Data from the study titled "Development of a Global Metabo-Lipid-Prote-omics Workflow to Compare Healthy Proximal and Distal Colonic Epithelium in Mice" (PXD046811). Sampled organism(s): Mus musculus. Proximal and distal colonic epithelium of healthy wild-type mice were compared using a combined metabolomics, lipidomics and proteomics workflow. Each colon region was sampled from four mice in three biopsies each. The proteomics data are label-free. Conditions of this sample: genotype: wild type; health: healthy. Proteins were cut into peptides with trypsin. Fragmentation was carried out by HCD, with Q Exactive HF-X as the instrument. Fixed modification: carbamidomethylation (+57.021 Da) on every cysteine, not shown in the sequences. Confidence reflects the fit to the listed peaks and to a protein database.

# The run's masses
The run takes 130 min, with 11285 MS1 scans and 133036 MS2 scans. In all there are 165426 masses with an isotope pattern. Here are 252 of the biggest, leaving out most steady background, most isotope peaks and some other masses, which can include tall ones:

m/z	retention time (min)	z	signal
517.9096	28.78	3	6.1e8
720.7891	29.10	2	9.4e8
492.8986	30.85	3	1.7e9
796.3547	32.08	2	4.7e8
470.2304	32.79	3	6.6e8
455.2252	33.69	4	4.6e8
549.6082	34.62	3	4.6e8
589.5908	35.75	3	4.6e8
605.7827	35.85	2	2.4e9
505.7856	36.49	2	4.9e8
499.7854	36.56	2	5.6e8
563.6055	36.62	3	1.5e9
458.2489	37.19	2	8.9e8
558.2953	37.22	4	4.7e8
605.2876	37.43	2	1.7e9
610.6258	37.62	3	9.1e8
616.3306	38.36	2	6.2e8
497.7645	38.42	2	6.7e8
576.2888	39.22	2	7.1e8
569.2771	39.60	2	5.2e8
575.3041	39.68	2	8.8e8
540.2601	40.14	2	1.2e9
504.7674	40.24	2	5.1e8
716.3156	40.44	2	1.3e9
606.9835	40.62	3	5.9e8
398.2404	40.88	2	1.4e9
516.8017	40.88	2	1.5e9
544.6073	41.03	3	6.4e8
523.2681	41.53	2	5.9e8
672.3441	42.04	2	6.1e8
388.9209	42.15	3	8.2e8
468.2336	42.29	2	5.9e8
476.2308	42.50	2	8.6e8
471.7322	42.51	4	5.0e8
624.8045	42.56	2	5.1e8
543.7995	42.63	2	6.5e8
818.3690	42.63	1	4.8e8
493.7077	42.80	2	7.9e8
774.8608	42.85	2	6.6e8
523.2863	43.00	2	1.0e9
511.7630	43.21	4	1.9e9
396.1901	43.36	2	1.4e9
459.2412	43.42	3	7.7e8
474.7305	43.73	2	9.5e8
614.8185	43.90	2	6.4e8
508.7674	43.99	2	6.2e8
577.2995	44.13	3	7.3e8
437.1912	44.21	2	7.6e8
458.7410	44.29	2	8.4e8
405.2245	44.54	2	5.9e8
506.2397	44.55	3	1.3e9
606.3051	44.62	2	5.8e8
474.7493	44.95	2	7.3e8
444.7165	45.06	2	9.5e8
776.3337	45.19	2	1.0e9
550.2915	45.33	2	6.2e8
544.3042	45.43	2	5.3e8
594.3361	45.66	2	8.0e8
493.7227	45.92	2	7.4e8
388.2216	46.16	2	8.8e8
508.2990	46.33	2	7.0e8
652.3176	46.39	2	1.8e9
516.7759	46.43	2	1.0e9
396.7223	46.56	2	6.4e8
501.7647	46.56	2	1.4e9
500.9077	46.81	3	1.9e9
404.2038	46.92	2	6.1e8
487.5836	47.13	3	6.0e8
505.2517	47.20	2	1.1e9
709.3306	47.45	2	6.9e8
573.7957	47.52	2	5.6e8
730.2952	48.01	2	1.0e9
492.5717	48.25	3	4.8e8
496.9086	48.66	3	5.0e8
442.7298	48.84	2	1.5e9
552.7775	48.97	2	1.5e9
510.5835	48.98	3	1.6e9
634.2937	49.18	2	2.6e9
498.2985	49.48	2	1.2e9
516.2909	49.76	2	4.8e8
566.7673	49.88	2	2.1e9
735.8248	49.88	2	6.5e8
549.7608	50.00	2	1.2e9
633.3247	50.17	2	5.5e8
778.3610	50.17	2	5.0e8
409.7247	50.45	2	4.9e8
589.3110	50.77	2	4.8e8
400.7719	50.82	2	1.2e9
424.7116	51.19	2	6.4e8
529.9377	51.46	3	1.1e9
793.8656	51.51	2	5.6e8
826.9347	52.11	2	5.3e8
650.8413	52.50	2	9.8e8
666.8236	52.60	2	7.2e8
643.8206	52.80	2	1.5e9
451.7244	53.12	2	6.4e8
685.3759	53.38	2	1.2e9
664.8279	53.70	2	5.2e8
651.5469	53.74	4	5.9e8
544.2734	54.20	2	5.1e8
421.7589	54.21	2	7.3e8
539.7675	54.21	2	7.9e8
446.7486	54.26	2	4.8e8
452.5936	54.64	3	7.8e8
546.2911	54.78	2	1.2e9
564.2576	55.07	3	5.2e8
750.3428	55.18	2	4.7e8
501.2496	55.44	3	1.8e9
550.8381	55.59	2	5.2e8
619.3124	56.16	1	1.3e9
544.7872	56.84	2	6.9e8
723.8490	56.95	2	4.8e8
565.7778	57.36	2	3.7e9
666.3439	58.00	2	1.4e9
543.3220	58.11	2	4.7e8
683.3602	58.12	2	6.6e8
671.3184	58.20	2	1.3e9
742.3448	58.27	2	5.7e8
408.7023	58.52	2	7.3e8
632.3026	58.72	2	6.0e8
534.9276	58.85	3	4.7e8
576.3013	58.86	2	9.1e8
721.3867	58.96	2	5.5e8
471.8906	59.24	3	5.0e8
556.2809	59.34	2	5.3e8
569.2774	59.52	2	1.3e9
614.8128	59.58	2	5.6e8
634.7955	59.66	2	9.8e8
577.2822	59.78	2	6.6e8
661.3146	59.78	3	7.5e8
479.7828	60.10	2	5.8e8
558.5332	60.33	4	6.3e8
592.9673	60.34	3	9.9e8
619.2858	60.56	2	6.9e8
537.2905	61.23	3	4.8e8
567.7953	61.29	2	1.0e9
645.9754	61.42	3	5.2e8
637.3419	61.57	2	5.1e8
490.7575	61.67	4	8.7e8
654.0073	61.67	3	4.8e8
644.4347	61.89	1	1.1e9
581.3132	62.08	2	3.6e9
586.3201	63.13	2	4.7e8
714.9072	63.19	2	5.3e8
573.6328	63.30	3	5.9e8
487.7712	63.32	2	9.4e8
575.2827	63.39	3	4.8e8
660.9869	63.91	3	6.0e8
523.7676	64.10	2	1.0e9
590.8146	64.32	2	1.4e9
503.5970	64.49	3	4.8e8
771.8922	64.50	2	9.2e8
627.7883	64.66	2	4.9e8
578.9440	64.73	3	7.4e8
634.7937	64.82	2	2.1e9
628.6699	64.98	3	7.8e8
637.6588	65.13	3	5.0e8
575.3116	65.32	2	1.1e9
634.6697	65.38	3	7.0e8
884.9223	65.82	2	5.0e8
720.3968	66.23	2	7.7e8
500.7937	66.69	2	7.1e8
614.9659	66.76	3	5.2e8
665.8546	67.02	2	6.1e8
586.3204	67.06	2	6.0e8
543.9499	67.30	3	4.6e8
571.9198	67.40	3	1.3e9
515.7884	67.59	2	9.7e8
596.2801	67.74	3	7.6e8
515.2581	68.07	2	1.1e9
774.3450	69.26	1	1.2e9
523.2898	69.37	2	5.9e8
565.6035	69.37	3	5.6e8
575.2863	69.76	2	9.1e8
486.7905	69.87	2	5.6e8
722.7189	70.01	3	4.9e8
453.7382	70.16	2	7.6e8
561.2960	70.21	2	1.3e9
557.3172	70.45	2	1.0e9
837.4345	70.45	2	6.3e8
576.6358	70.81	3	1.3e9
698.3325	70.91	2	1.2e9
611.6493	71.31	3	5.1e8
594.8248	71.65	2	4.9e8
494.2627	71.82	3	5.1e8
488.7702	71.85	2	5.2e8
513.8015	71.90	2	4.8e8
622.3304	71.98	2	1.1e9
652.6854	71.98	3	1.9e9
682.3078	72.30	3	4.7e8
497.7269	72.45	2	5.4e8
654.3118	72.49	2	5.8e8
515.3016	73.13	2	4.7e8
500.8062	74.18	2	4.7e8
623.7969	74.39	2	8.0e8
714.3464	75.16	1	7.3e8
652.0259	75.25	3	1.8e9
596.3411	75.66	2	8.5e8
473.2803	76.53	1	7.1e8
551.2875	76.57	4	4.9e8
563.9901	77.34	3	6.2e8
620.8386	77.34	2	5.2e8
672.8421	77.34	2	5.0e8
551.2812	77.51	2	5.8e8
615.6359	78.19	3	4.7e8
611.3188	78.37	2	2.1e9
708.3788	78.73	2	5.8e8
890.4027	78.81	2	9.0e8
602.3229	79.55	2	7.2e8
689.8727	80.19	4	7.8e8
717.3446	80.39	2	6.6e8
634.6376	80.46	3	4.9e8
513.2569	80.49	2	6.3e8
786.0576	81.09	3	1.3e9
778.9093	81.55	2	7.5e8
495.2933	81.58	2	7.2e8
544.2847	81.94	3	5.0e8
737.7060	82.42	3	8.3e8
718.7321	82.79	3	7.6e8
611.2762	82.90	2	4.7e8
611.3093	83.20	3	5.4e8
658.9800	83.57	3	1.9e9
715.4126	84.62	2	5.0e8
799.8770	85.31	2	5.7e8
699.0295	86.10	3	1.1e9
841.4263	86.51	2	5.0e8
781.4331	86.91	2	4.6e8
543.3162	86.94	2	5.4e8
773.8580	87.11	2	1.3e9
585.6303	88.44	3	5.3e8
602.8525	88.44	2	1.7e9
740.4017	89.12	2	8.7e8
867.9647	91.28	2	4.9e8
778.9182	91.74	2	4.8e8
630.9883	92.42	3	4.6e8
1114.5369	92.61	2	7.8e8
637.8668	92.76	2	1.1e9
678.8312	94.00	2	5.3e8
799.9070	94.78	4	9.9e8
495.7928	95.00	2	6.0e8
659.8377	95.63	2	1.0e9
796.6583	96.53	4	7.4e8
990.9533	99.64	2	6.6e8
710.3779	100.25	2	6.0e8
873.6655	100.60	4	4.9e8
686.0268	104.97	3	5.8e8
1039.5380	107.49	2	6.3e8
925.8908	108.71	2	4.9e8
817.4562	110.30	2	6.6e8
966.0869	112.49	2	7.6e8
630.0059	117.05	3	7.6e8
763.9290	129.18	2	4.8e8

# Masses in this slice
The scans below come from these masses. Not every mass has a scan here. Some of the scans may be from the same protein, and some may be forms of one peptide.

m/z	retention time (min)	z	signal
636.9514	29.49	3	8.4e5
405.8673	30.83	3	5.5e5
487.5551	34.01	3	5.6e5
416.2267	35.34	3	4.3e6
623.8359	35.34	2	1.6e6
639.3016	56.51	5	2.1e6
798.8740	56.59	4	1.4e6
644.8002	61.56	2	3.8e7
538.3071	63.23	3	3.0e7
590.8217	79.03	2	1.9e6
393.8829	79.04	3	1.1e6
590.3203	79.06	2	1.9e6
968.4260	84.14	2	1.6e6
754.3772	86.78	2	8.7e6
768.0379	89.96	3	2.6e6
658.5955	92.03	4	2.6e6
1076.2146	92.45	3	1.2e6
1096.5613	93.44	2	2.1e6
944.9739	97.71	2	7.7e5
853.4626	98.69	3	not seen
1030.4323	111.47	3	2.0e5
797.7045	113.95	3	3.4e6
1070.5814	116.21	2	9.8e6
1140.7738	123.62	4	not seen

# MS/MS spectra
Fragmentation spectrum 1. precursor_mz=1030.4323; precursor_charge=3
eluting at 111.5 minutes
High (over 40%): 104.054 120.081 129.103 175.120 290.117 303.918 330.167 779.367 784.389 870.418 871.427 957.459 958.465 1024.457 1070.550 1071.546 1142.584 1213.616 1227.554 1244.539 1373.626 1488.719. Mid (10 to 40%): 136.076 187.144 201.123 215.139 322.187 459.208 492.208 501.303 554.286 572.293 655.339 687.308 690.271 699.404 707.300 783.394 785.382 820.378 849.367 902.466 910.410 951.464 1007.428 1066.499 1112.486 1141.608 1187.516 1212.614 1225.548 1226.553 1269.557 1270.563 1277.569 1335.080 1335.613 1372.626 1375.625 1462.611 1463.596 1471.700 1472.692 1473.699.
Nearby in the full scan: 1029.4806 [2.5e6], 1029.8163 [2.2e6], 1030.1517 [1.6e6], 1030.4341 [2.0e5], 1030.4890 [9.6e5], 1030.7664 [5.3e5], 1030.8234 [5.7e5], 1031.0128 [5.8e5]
Top candidate: TGMMDTDDFRACLISMGYNMGEAEFAR
Conf.: 90%
Could also be: none found
Ions assigned: imm(M) 104.054, imm(F) 120.081, imm(Y) 136.076, y(1) 175.120, b(3) 290.117, y(7) 779.367, y(8) 910.410, y(9)-NH3 1007.428, y(9) 1024.457, y(10) 1187.516, y(11) 1244.539, y(22)^2 1277.569, y(23)^2 1335.080, y(13) 1462.611
Probably mixed in: FSTFDRDQDLFVQNCAALSSGAFWFR/3 at m/z 1029.15, with y(2) 322.187, y(4) 655.339, y(6) 783.394, y(8) 957.459, y(9) 1070.550, y(11) 1212.614, b(10) 1225.548, b(11) 1372.626

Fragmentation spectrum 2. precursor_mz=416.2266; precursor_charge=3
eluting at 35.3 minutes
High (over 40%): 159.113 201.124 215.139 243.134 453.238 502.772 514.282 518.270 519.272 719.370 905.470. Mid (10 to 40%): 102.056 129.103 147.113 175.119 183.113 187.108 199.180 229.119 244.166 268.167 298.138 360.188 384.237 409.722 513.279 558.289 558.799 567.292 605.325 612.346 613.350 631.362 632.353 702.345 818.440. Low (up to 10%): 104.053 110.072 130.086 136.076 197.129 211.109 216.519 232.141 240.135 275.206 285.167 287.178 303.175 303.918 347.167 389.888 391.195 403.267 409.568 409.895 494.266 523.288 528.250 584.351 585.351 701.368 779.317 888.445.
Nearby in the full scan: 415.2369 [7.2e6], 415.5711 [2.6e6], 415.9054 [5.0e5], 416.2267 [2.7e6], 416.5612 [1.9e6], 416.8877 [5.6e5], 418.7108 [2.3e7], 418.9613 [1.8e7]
Top candidate: LEVSVNSDQKK
Conf.: 99%
Could also be: none found
Ions assigned: imm(E) 102.056, y(1)-H2O 129.103, y(1)-NH3 130.086, y(1) 147.113, internal VS-CO 159.113, internal VS 187.108, internal EV-CO 201.124, internal EV-H2O 211.109, a(2) 215.139, internal EV 229.119, b(2) 243.134, y(2) 275.206, y(6)^2 360.188, y(3) 403.267, y(7)^2 409.722, y(8)^2 453.238, y(9)^2 502.772, y(10)-H2O^2 558.289, y(10)^2 567.292, y(5) 605.325, y(6)-NH3 702.345, y(6) 719.370, y(7) 818.440, y(8)-NH3 888.445, y(8) 905.470
Probably mixed in: RQVEVLTNQR/3 at m/z 414.90, with y(1) 175.119, b(2) 285.167, b(3) 384.237, b(4) 513.279, y(4) 518.270, b(5) 612.346

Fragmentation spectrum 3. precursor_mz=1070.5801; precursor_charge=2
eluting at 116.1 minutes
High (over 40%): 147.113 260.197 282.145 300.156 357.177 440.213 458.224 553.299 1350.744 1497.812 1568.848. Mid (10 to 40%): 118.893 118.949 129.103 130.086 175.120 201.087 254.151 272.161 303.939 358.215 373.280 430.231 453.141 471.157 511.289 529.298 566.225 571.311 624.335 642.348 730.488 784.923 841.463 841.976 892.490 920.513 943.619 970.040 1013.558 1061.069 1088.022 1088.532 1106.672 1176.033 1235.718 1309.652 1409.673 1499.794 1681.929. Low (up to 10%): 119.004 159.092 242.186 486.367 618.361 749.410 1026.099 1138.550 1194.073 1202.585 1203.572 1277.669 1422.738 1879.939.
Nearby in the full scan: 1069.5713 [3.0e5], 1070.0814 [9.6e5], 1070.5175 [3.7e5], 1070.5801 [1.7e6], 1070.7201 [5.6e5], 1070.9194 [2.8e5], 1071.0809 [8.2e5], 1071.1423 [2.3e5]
Top candidate: [Carbamyl]-ASVGTLAFDEYGRPFLIIK
Conf.: 60%
Could also be: none found
Ions assigned: y(1)-H2O 129.103, y(1)-NH3 130.086, y(1) 147.113, y(2)-H2O 242.186, internal GTL-H2O 254.151, y(2) 260.197, internal GTL 272.161, internal PFL 358.215, y(3) 373.280, y(4) 486.367, y(10)^2 618.361, y(6) 730.488, y(12)^2 749.410, y(13)^2 784.923, y(14)^2 841.463, y(16)^2 920.513, y(8) 943.619, y(17)^2 970.040, y(18)^2 1013.558, y(9) 1106.672, y(10) 1235.718, y(11) 1350.744, y(12) 1497.812, y(13) 1568.848, y(14) 1681.929

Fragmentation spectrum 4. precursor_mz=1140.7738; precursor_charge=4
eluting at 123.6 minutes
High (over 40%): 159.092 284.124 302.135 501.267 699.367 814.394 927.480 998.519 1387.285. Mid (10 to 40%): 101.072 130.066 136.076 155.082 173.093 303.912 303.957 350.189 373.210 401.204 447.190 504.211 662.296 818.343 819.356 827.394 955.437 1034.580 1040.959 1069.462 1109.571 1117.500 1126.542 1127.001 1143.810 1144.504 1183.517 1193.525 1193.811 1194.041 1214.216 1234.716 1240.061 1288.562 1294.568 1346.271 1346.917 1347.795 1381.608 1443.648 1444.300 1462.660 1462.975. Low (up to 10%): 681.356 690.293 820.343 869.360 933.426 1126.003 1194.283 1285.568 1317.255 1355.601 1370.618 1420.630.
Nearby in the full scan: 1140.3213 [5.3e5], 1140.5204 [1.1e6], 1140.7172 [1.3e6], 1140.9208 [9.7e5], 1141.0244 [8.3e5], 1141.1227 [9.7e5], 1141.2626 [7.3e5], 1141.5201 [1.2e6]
Top candidate: ATEVPLSWESFNKGDCFIIDLGTEIYQWCGSSCNKYER
Conf.: 90%
Could also be: none found
Ions assigned: imm(Q) 101.072, imm(Y) 136.076, b(2)-H2O 155.082, imm(W) 159.092, b(2) 173.093, b(3)-H2O 284.124, b(3) 302.135, a(4) 373.210, b(4) 401.204, y(13)^2 869.360, y(16)^2 1040.959, y(17)^2 1069.462, y(18)-NH3^2 1117.500, y(18)^2 1126.003, y(19)^2 1183.517, y(20)^2 1240.061, y(32)^3 1317.255, b(37)^3 1462.660

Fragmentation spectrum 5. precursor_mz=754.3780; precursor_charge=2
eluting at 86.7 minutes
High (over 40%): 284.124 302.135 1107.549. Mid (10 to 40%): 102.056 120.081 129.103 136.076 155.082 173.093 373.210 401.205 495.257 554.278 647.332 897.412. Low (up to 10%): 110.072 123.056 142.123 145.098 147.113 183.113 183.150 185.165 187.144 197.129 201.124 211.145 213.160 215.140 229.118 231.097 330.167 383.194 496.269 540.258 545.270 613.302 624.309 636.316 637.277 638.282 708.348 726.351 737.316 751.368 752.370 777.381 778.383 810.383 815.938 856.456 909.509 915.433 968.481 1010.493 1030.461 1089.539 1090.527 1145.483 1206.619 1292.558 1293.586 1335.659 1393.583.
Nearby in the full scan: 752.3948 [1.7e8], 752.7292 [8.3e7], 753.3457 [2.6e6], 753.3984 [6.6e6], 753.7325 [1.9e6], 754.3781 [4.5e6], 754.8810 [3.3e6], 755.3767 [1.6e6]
Compared with scan 4, this peptide measures about 3052.32 Da lighter. The peaks in common include that scan's b(2), b(3) and b(4).
Top candidate: ATEVPLSWESFNK
Conf.: 99%
Could also be: none found
Ions assigned: imm(E) 102.056, imm(F) 120.081, y(1)-H2O 129.103, a(2) 145.098, y(1) 147.113, b(2)-H2O 155.082, b(2) 173.093, internal LS-H2O 183.113, internal PL-CO 183.150, internal VP 197.129, internal LS 201.124, internal PL 211.145, internal EV 229.118, internal TE 231.097, b(3)-H2O 284.124, b(3) 302.135, internal TEV 330.167, a(4) 373.210, b(4)-H2O 383.194, b(4) 401.205, y(4) 495.257, y(9)-H2O^2 545.270, y(9)^2 554.278, internal PLSWE 613.302, y(6) 810.383, y(7) 897.412, y(8) 1010.493, y(9)-H2O 1089.539, y(9)-NH3 1090.527, y(9) 1107.549, y(10) 1206.619, y(11) 1335.659

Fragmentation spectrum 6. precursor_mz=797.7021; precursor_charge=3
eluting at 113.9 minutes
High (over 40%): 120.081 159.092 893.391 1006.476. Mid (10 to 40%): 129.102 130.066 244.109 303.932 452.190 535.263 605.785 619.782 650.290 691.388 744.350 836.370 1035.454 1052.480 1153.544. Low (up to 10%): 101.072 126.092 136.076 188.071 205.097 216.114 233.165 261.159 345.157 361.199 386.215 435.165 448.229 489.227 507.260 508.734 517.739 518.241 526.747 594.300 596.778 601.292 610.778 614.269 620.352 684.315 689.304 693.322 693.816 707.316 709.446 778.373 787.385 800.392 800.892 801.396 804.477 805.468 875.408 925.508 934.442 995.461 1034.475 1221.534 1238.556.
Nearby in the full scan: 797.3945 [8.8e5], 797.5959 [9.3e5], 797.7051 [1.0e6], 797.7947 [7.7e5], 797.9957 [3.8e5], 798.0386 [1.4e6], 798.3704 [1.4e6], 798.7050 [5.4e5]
Top candidate: QGHEPPTFTGWFLGWDSSRW
Conf.: 99%
Could also be: none found
Ions assigned: a(1) 101.072, imm(F) 120.081, imm(W) 159.092, y(1) 205.097, internal GW-CO 216.114, internal FL-CO 233.165, internal GW 244.109, internal FL 261.159, internal TGW 345.157, y(2) 361.199, b(4)-NH3 435.165, y(3) 448.229, b(4) 452.190, b(9)-H2O^2 489.227, b(10)-H2O^2 517.739, y(4)-NH3 518.241, b(10)^2 526.747, y(4) 535.263, b(11)-H2O^2 610.778, b(11)^2 619.782, y(5) 650.290, b(12)-H2O^2 684.315, b(12)^2 693.322, b(14)^2 778.373, y(6) 836.370, y(7) 893.391, b(9) 995.461, y(8) 1006.476, b(10)-H2O 1034.475, b(10)-NH3 1035.454, b(10) 1052.480, y(9) 1153.544, b(11)-NH3 1221.534, b(11) 1238.556

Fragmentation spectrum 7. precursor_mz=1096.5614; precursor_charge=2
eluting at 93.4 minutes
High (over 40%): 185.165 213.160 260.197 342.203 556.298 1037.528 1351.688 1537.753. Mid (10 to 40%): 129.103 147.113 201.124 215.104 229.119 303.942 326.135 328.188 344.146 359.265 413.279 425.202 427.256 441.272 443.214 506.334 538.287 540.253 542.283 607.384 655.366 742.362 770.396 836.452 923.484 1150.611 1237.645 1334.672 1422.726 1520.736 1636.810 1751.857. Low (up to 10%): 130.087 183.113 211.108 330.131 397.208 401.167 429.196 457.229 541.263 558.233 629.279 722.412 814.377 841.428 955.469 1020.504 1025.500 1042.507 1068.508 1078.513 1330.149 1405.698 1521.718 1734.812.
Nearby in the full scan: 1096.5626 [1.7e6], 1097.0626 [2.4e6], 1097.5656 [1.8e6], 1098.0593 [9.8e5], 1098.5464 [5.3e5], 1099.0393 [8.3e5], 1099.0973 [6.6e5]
Top candidate: IVEVDVDANSLNSNDTFVLK
Conf.: 99%
Could also be: none found
Ions assigned: y(1)-H2O 129.103, y(1)-NH3 130.087, y(1) 147.113, internal SL-H2O 183.113, a(2) 185.165, internal SL 201.124, internal VE-H2O 211.108, b(2) 213.160, internal VD 215.104, internal VE 229.119, y(2) 260.197, internal EVD-H2O 326.135, internal VEV 328.188, internal DVD 330.131, b(3) 342.203, internal EVD 344.146, y(3) 359.265, internal DVDA 401.167, a(4) 413.279, internal VDVD 429.196, b(4) 441.272, internal VEVD 443.214, y(4) 506.334, b(5)-H2O 538.287, b(5) 556.298, y(5) 607.384, b(6) 655.366, y(6) 722.412, b(7) 770.396, y(7) 836.452, b(8) 841.428, y(8) 923.484, b(9) 955.469, y(9)-NH3 1020.504, y(9) 1037.528, b(10) 1042.507, y(10) 1150.611, y(11) 1237.645, y(12)-NH3 1334.672, y(12) 1351.688, y(13)-NH3 1405.698, y(13) 1422.726, y(14)-NH3 1520.736, y(14) 1537.753, y(15) 1636.810, y(16)-NH3 1734.812, y(16) 1751.857

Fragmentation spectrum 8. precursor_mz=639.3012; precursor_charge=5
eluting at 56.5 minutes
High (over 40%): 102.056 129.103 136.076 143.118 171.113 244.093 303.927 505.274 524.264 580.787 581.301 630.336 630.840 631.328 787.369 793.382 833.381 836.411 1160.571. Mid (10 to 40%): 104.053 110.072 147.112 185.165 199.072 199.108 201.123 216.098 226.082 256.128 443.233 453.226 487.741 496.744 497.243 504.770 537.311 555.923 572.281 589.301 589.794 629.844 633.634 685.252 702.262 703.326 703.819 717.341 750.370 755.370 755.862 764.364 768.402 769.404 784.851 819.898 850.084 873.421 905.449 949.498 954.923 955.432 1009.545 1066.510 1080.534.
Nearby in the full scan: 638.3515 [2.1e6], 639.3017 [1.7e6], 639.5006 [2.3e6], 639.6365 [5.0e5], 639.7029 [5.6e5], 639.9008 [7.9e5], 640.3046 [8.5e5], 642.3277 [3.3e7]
Top candidate: NETGGGEGIEVLKNEPYENDGEKGQYTHK
Conf.: 90%
Could also be: none found
Ions assigned: imm(E) 102.056, imm(H) 110.072, y(1)-H2O 129.103, imm(Y) 136.076, y(1) 147.112, a(2) 216.098, b(2)-H2O 226.082, b(2) 244.093, y(9)^2 524.264, y(14)^3 555.923, b(8)-NH3 685.252, b(8) 702.262, y(12)^2 703.326, y(18)^3 717.341, y(19)^3 750.370, b(15)-H2O^2 755.370, b(15)-NH3^2 755.862, b(15)^2 764.364, y(13)^2 784.851, y(20)^3 793.382, y(14)^2 833.381, y(22)^3 850.084, y(16)^2 954.923, y(16)^2 13C 955.432, y(18)-H2O^2 1066.510

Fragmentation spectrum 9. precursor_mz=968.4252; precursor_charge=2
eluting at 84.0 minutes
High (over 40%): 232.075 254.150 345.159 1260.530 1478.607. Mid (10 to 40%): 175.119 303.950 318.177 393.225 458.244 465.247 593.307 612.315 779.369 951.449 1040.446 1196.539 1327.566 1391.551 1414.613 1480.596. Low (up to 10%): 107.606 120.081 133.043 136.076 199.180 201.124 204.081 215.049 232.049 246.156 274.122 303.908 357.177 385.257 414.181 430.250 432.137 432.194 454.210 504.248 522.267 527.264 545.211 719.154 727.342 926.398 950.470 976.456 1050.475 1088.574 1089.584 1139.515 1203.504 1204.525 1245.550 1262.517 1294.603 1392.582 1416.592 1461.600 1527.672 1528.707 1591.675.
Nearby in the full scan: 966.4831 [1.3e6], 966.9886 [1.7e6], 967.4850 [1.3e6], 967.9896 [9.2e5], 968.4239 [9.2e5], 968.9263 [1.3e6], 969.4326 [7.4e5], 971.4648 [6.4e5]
Top candidate: ACLISMGYNM[Oxidation]GEAEFAR
Conf.: 99%
Could also be: none found
Ions assigned: imm(F) 120.081, imm(C(cam)) 133.043, imm(Y) 136.076, y(1) 175.119, internal IS 201.124, a(2) 204.081, b(2) 232.075, y(2) 246.156, internal CL 274.122, b(3) 345.159, y(3) 393.225, a(4) 430.250, b(4) 458.244, y(4) 522.267, b(5)-H2O 527.264, y(5) 593.307, y(7) 779.369, y(8) 926.398, y(9) 1040.446, y(10)-CH4SO 1139.515, y(11)-CH4SO 1196.539, y(10) 1203.504, y(11) 1260.530, y(12)-CH4SO 1327.566, y(13)-CH4SO 1414.613, y(13) 1478.607, y(14) 1591.675

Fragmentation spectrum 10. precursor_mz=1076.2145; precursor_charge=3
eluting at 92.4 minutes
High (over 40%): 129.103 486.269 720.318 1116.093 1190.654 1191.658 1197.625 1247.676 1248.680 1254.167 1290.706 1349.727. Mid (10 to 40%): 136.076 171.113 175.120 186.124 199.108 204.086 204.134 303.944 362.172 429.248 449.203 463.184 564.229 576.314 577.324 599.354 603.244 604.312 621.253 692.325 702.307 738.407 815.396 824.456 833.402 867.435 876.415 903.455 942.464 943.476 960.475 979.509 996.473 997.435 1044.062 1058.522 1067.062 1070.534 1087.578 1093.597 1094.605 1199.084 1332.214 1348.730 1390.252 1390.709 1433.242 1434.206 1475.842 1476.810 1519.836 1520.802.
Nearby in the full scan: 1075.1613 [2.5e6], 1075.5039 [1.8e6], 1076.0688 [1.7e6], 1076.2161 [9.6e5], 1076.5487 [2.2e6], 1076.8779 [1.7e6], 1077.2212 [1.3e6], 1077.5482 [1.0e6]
Top candidate: TPYSDGVLYGSPTAENVGKPTIIEITAYNR
Conf.: 90%
Could also be: none found
Ions assigned: imm(Y) 136.076, a(2) 171.113, y(1) 175.120, internal GK 186.124, b(2) 199.108, b(3) 362.172, b(4) 449.203, internal PYSD 463.184, b(5) 564.229, b(6)-H2O 603.244, b(6) 621.253, a(7) 692.325, b(7)-H2O 702.307, b(7) 720.318, y(13)^2 738.407, b(8)-H2O 815.396, b(8) 833.402, y(8) 979.509, b(9) 996.473, y(19)^2 1044.062, precursor-NH3^3 1070.534, y(20)^2 1087.578, y(21)^2 1116.093, y(22)^2 1197.625, y(23)^2 1254.167, y(11) 1290.706, y(25)^2 1332.214, y(27)^2 1433.242, y(13) 1475.842

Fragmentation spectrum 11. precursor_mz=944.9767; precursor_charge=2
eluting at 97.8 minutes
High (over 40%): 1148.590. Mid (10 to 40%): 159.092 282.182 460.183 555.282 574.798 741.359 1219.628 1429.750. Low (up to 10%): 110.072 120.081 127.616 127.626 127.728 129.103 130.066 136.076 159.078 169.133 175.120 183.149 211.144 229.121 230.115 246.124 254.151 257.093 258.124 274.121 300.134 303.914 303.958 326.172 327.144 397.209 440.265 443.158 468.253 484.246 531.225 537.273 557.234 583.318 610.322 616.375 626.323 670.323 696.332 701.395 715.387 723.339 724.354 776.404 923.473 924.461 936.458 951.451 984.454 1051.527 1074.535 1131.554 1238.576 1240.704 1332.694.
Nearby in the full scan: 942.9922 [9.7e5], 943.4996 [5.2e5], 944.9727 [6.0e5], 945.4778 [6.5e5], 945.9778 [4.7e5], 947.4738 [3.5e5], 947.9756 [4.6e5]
Top candidate: WSADPLAPGAFCTQIVR
Conf.: 99%
Could also be: none found
Ions assigned: imm(F) 120.081, internal SA 159.078, imm(W) 159.092, y(1) 175.120, internal PL-CO 183.149, internal PL 211.144, internal TQ 230.115, a(2) 246.124, b(2) 274.121, internal PLA 282.182, internal DPL 326.172, b(3)-H2O 327.144, internal ADPL 397.209, b(4) 460.183, b(5) 557.234, y(10)^2 574.798, y(11)^2 610.322, y(5) 616.375, b(6) 670.323, y(13)^2 715.387, b(7)-H2O 723.339, b(7) 741.359, y(6) 776.404, y(7) 923.473, precursor-NH3^2 936.458, y(9) 1051.527, y(10)-NH3 1131.554, y(10) 1148.590, y(11) 1219.628, y(12) 1332.694, y(13) 1429.750

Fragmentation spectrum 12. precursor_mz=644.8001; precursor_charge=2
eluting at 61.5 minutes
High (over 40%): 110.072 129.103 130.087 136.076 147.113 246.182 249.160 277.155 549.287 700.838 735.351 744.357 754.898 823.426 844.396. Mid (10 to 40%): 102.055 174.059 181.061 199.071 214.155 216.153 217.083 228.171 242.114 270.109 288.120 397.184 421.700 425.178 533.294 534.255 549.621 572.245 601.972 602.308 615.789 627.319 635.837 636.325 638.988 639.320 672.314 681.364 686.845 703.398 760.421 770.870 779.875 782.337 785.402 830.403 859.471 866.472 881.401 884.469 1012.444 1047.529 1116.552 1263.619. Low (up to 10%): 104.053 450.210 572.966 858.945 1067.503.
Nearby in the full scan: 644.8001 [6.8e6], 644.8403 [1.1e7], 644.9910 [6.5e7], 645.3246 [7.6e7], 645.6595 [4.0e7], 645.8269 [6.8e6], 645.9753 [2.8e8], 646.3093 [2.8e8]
Top candidate: LYMVSDASGSMK
Conf.: 90%
Could also be: none found
Ions assigned: imm(M) 104.053, y(1)-H2O 129.103, y(1)-NH3 130.087, imm(Y) 136.076, y(1) 147.113, a(2) 249.160, b(2) 277.155, y(8) 782.337, y(9) 881.401, y(10) 1012.444

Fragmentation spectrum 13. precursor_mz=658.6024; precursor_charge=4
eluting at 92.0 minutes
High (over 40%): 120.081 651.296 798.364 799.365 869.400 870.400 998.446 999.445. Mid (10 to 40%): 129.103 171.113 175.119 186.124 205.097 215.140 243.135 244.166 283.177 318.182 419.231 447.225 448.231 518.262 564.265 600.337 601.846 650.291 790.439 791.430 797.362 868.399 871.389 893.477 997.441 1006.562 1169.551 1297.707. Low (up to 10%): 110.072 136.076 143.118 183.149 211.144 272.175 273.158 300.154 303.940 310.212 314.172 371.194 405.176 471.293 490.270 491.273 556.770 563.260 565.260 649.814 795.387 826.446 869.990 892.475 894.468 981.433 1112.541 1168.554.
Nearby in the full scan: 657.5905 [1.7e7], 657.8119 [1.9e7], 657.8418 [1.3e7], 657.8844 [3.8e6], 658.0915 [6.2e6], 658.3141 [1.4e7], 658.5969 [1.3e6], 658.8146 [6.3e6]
Top candidate: FKMPSFGVSAPGKPSLEASLEVGAPK
Conf.: 90%
Could also be: none found
Ions assigned: imm(F) 120.081, y(1)-H2O 129.103, y(2) 244.166, y(5) 471.293, y(6) 600.337, y(16)^2 790.439, b(7) 795.387, y(13) 1297.707
Probably mixed in: FGIEAFSDCLR/2 at m/z 657.81, with y(1) 175.119, b(2) 205.097, b(3) 318.182, b(4) 447.225, y(3) 448.231, b(5) 518.262, y(4) 563.260, y(5) 650.291, y(6) 797.362, y(7) 868.399, y(8) 997.441

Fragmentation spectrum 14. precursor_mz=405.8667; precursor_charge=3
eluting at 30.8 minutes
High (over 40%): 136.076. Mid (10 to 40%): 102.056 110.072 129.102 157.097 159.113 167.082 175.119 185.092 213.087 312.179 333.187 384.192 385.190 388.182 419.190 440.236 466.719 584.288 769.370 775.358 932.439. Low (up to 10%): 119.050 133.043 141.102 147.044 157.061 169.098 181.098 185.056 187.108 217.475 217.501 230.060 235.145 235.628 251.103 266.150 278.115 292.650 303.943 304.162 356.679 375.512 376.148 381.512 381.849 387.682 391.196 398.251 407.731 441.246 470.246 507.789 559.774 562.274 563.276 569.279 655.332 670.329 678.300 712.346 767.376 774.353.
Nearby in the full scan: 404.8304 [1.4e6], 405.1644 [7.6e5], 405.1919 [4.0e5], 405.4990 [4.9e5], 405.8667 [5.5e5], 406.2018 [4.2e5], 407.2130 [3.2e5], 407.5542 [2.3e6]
Top candidate: SPVNGSLCEPR
Conf.: 85%
Could also be: none found
Ions assigned: imm(E) 102.056, imm(C(cam)) 133.043, a(2) 157.097, b(2)-H2O 167.082, y(1) 175.119, b(2) 185.092, b(3)-H2O 266.150, y(3)-NH3 384.192, y(8)^2 466.719, b(7) 655.332, y(8) 932.439

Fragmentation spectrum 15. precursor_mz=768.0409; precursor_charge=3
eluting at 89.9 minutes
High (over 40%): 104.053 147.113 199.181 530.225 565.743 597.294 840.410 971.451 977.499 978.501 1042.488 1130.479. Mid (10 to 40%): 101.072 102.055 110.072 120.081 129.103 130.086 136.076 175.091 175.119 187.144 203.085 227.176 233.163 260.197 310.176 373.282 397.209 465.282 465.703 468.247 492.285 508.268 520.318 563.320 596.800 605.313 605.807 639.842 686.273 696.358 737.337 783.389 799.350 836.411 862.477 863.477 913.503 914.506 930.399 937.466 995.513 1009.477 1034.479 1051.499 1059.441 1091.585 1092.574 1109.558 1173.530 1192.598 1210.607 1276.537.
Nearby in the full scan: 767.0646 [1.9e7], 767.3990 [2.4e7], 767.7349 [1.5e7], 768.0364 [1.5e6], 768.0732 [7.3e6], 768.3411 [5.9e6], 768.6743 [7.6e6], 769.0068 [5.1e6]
Top candidate: KSYIATQGCLQNTVNDFWR at M+1
Conf.: 85%
Could also be: KSYIATQGCLQ[Deamidated]NTVNDFWR (5%)
Deamidation and a 13C precursor both add about 1 Da.
Ions assigned for the first candidate: imm(Q) 101.072, imm(F) 120.081, imm(Y) 136.076, y(1) 175.119, b(4) 492.285, y(3) 508.268, b(5) 563.320, y(5) 737.337, y(6) 836.411, y(7) 937.466, b(9) 1009.477, y(8)-NH3 1034.479, y(8) 1051.499

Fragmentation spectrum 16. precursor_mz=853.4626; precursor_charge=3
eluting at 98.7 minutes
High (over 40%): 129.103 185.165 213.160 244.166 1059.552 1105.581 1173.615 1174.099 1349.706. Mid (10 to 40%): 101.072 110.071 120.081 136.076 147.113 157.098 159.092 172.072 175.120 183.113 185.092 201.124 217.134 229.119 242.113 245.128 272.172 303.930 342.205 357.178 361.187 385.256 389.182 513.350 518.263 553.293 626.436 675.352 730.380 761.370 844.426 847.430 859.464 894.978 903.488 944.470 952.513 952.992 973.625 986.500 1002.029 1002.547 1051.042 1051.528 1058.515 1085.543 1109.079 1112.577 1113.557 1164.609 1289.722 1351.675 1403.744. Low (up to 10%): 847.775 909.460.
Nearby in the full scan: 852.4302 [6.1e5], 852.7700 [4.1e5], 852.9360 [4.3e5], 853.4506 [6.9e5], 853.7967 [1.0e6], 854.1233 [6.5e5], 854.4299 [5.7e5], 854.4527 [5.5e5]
Compared with scan 7, this peptide measures about 366.26 Da heavier. The peaks in common include scan 7's b(2) and b(3). Shifted by that mass: scan 7's y(5) to 973.625 (y(8) here), y(8) to 1289.722 (y(11) here).
Top candidate: IVEVDVDANSLNSNDTFVLKLPR
Conf.: 90%
Could also be: none found
Ions assigned: imm(F) 120.081, y(1) 175.120, internal SL-H2O 183.113, a(2) 185.165, internal SL 201.124, b(2) 213.160, internal VE 229.119, y(2) 272.172, b(3) 342.205, y(3) 385.256, y(4) 513.350, y(5) 626.436, precursor-NH3^3 847.775, y(15)^2 859.464, y(16)^2 894.978, y(17)^2 952.513, y(8) 973.625, y(18)^2 1002.029, y(19)-NH3^2 1051.042, y(19)^2 1059.552, y(20)^2 1109.079, y(21)-H2O^2 1164.609, y(21)^2 1173.615, y(11) 1289.722, y(12) 1403.744

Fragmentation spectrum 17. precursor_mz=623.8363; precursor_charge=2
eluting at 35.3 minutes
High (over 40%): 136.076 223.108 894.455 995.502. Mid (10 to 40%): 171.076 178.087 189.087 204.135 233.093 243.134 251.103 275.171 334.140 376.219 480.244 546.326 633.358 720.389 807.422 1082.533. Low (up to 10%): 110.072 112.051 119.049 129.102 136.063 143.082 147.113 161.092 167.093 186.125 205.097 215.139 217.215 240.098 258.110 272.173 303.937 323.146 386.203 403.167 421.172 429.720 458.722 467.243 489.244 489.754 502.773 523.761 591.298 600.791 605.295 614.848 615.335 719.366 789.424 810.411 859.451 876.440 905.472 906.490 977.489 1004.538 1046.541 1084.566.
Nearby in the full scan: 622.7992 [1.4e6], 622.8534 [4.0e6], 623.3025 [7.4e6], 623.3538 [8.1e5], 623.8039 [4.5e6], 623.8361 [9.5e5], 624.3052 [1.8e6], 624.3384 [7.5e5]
The same neutral mass as scan 2, in a different charge state and at about the same time. Shared peaks include scan 2's b(2), y(1), y(6), y(8) and y(9)^2.
Top candidate: LEVSVNSDQKK
Conf.: 90%
Could also be: none found
Ions assigned: y(1)-H2O 129.102, y(1) 147.113, a(2) 215.139, b(2) 243.134, y(9)^2 502.773, y(6) 719.366, y(8) 905.472, y(9) 1004.538
Probably mixed in: YSTSSSSGLTAGK/2 at m/z 623.30, with y(2) 204.135, b(2) 251.103, y(3) 275.171, y(4) 376.219, y(6) 546.326, y(7) 633.358, y(8) 720.389, y(9) 807.422, y(10) 894.455, y(11) 995.502, y(12) 1082.533

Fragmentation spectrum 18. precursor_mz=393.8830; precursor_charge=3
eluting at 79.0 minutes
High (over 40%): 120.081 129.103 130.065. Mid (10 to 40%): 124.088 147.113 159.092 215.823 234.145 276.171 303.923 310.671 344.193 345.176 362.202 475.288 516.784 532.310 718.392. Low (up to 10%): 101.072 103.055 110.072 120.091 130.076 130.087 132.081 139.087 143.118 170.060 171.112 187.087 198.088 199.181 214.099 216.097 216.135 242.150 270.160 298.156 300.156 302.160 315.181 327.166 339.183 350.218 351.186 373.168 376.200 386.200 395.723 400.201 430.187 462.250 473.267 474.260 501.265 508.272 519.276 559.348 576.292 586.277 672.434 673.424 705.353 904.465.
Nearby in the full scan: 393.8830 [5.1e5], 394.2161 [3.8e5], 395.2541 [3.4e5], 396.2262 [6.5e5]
Top candidate: FKWWGLQSK
Conf.: 99%
Could also be: none found
Ions assigned: imm(Q) 101.072, imm(F) 120.081, y(1)-H2O 129.103, b(2)-NH3^2 130.076, y(1)-NH3 130.087, internal GL-CO 143.118, y(1) 147.113, imm(W) 159.092, internal GL 171.112, internal QS-H2O 198.088, internal QS 216.097, y(2)-H2O 216.135, y(2) 234.145, internal LQ 242.150, b(2) 276.171, y(7)^3 302.160, internal KW 315.181, y(3)-H2O 344.193, y(3)-NH3 345.176, y(6)-NH3^2 351.186, y(3) 362.202, internal WW 373.168, internal WWG 430.187, b(3) 462.250, y(4) 475.288, internal KWW 501.265, y(8)-NH3^2 508.272, y(8)^2 516.784, y(5) 532.310, b(5) 705.353, y(6) 718.392, y(7) 904.465

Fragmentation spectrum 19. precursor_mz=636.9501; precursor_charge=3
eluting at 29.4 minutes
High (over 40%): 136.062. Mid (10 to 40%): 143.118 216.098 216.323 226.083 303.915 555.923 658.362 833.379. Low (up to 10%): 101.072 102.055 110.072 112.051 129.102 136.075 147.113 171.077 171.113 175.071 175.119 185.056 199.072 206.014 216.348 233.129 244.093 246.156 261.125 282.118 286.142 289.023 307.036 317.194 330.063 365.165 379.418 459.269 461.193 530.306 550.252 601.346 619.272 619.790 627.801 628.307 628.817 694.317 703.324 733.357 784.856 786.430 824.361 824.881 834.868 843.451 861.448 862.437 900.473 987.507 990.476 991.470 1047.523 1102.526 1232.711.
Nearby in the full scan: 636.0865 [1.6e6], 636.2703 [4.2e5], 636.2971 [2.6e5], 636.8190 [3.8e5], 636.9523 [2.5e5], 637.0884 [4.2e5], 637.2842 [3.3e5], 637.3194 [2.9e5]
Compared with scan 8, this peptide measures about 1283.64 Da lighter. The peaks in common include that scan's b(2), y(1), y(12)^2, y(13)^2, y(14)^2 and y(14)^3.
Top candidate: NEPYENDGEKGQYTHK
Conf.: 90%
Could also be: none found
Ions assigned: imm(Q) 101.072, imm(E) 102.055, imm(H) 110.072, y(1)-H2O 129.102, imm(Y) 136.075, y(1) 147.113, a(2) 216.098, b(2)-H2O 226.083, b(2) 244.093, y(14)^3 555.923, y(12)-H2O^2 694.317, y(12)^2 703.324, y(6) 733.357, y(13)^2 784.856, y(14)^2 833.379, y(7)-H2O 843.451, y(9) 1047.523
Probably mixed in: AVDSGGQGAAAAAAR/2 at m/z 636.82, with b(2) 171.113, y(1) 175.119, y(2) 246.156, b(3) 286.142, y(3) 317.194, y(5) 459.269, y(6) 530.306, y(7) 601.346, y(8) 658.362, y(13) 1102.526

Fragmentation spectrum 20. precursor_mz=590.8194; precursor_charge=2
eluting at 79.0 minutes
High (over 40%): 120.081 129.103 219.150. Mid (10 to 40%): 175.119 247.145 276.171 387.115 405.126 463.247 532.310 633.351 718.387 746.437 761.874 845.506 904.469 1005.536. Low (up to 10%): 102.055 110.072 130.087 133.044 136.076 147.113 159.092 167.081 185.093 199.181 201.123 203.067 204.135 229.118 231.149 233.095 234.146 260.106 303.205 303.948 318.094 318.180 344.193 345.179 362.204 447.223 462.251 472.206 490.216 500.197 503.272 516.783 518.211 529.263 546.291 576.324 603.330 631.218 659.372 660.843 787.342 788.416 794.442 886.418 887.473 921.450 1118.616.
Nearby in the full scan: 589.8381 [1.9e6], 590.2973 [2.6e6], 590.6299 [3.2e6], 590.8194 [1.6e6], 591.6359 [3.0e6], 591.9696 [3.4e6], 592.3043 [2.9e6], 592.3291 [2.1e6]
Top candidate: FKWWGLQSK at M+1
Conf.: 99%
Could also be: none found
Ions assigned: imm(F) 120.081, y(1)-H2O 129.103, y(1)-NH3 130.087, y(1) 147.113, imm(W) 159.092, y(2) 234.146, b(2) 276.171, y(3)-H2O 344.193, y(3)-NH3 345.179, y(3) 362.204, b(3) 462.251, y(8)^2 516.783, y(5) 532.310, y(6) 718.387, y(7) 904.469

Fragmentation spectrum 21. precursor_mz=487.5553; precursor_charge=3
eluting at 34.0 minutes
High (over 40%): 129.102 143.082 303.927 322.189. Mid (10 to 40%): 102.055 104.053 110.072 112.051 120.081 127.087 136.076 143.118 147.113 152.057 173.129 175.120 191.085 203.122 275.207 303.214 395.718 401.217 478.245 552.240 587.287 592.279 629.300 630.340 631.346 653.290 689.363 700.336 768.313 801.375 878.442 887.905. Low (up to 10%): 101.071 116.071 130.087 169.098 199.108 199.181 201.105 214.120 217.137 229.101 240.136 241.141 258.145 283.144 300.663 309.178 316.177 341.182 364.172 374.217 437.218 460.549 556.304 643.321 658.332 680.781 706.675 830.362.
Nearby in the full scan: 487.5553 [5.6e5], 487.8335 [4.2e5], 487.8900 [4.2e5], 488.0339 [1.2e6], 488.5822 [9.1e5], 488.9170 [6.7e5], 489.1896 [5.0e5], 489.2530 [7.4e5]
Top candidate: KKTGMM[Oxidation]DTDDFR
Conf.: 55%
Could also be: KKTGM[Oxidation]MDTDDFR (40%)
The doubt is over which residue is modified.
Ions assigned for the first candidate: imm(M) 104.053, imm(F) 120.081, b(2)^2 129.102, y(1) 175.120, y(2) 322.189, y(3) 437.218, y(4) 552.240, y(5) 653.290, y(6) 768.313

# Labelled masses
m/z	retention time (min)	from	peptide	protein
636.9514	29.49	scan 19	NEPYENDGEKGQYTHK	Pitpnb
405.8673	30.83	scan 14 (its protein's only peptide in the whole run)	SPVNGSLCEPR	Pom121 (rests on one peptide)
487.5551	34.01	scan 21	KKTGMM[Oxidation]DTDDFR (site uncertain)	Actn1
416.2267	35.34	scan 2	LEVSVNSDQKK	Itgav
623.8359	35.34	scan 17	LEVSVNSDQKK	Itgav
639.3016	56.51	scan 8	NETGGGEGIEVLKNEPYENDGEKGQYTHK	Pitpnb
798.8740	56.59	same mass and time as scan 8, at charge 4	NETGGGEGIEVLKNEPYENDGEKGQYTHK	Pitpnb
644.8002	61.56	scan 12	LYMVSDASGSMK	Scin
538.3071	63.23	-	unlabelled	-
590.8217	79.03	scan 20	FKWWGLQSK at M+1	Pitpnb
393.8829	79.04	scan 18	FKWWGLQSK	Pitpnb
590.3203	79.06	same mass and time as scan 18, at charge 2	FKWWGLQSK	Pitpnb
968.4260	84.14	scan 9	ACLISMGYNM[Oxidation]GEAEFAR	Actn1
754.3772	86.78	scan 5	ATEVPLSWESFNK	Scin
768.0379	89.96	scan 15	KSYIATQGCLQNTVNDFWR at M+1	Ptpn11
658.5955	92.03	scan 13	FKMPSFGVSAPGKPSLEASLEVGAPK	Ahnak2
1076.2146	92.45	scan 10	TPYSDGVLYGSPTAENVGKPTIIEITAYNR	Sgce
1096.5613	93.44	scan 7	IVEVDVDANSLNSNDTFVLK	Scin
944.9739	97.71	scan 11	WSADPLAPGAFCTQIVR	Ahnak2
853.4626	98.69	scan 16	IVEVDVDANSLNSNDTFVLKLPR	Scin
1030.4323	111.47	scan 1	TGMMDTDDFRACLISMGYNMGEAEFAR	Actn1
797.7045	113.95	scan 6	QGHEPPTFTGWFLGWDSSRW	Scin
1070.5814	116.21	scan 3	[Carbamyl]-ASVGTLAFDEYGRPFLIIK (uncertain)	Cct5, if the peptide is right
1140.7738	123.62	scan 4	ATEVPLSWESFNKGDCFIIDLGTEIYQWCGSSCNKYER	Scin

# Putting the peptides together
- Scans 1, 9 and 21: 3 peptides of F-actin cross-linking protein (Actn1, A1BN54). These scans cover residues 761-789 of its 887 residues.
- Scans 4, 5, 6, 7, 12 and 16: 6 peptides of Scinderin (Scin, Q60604). These scans cover residues 150-187, 251-262, 525-547 and 696-715 of its 715 residues.
- Scans 8, 18, 19 and 20: 3 peptides of Phosphatidylinositol transfer protein beta isoform (Pitpnb, P53811). These scans cover residues 32-60 and 200-208 of its 271 residues.
- Scans 11 and 13: 2 peptides of AHNAK nucleoprotein 2 (Ahnak2, A0A7N9VR94). These scans cover residues 499-524 and 3214-3230 of its 3501 residues.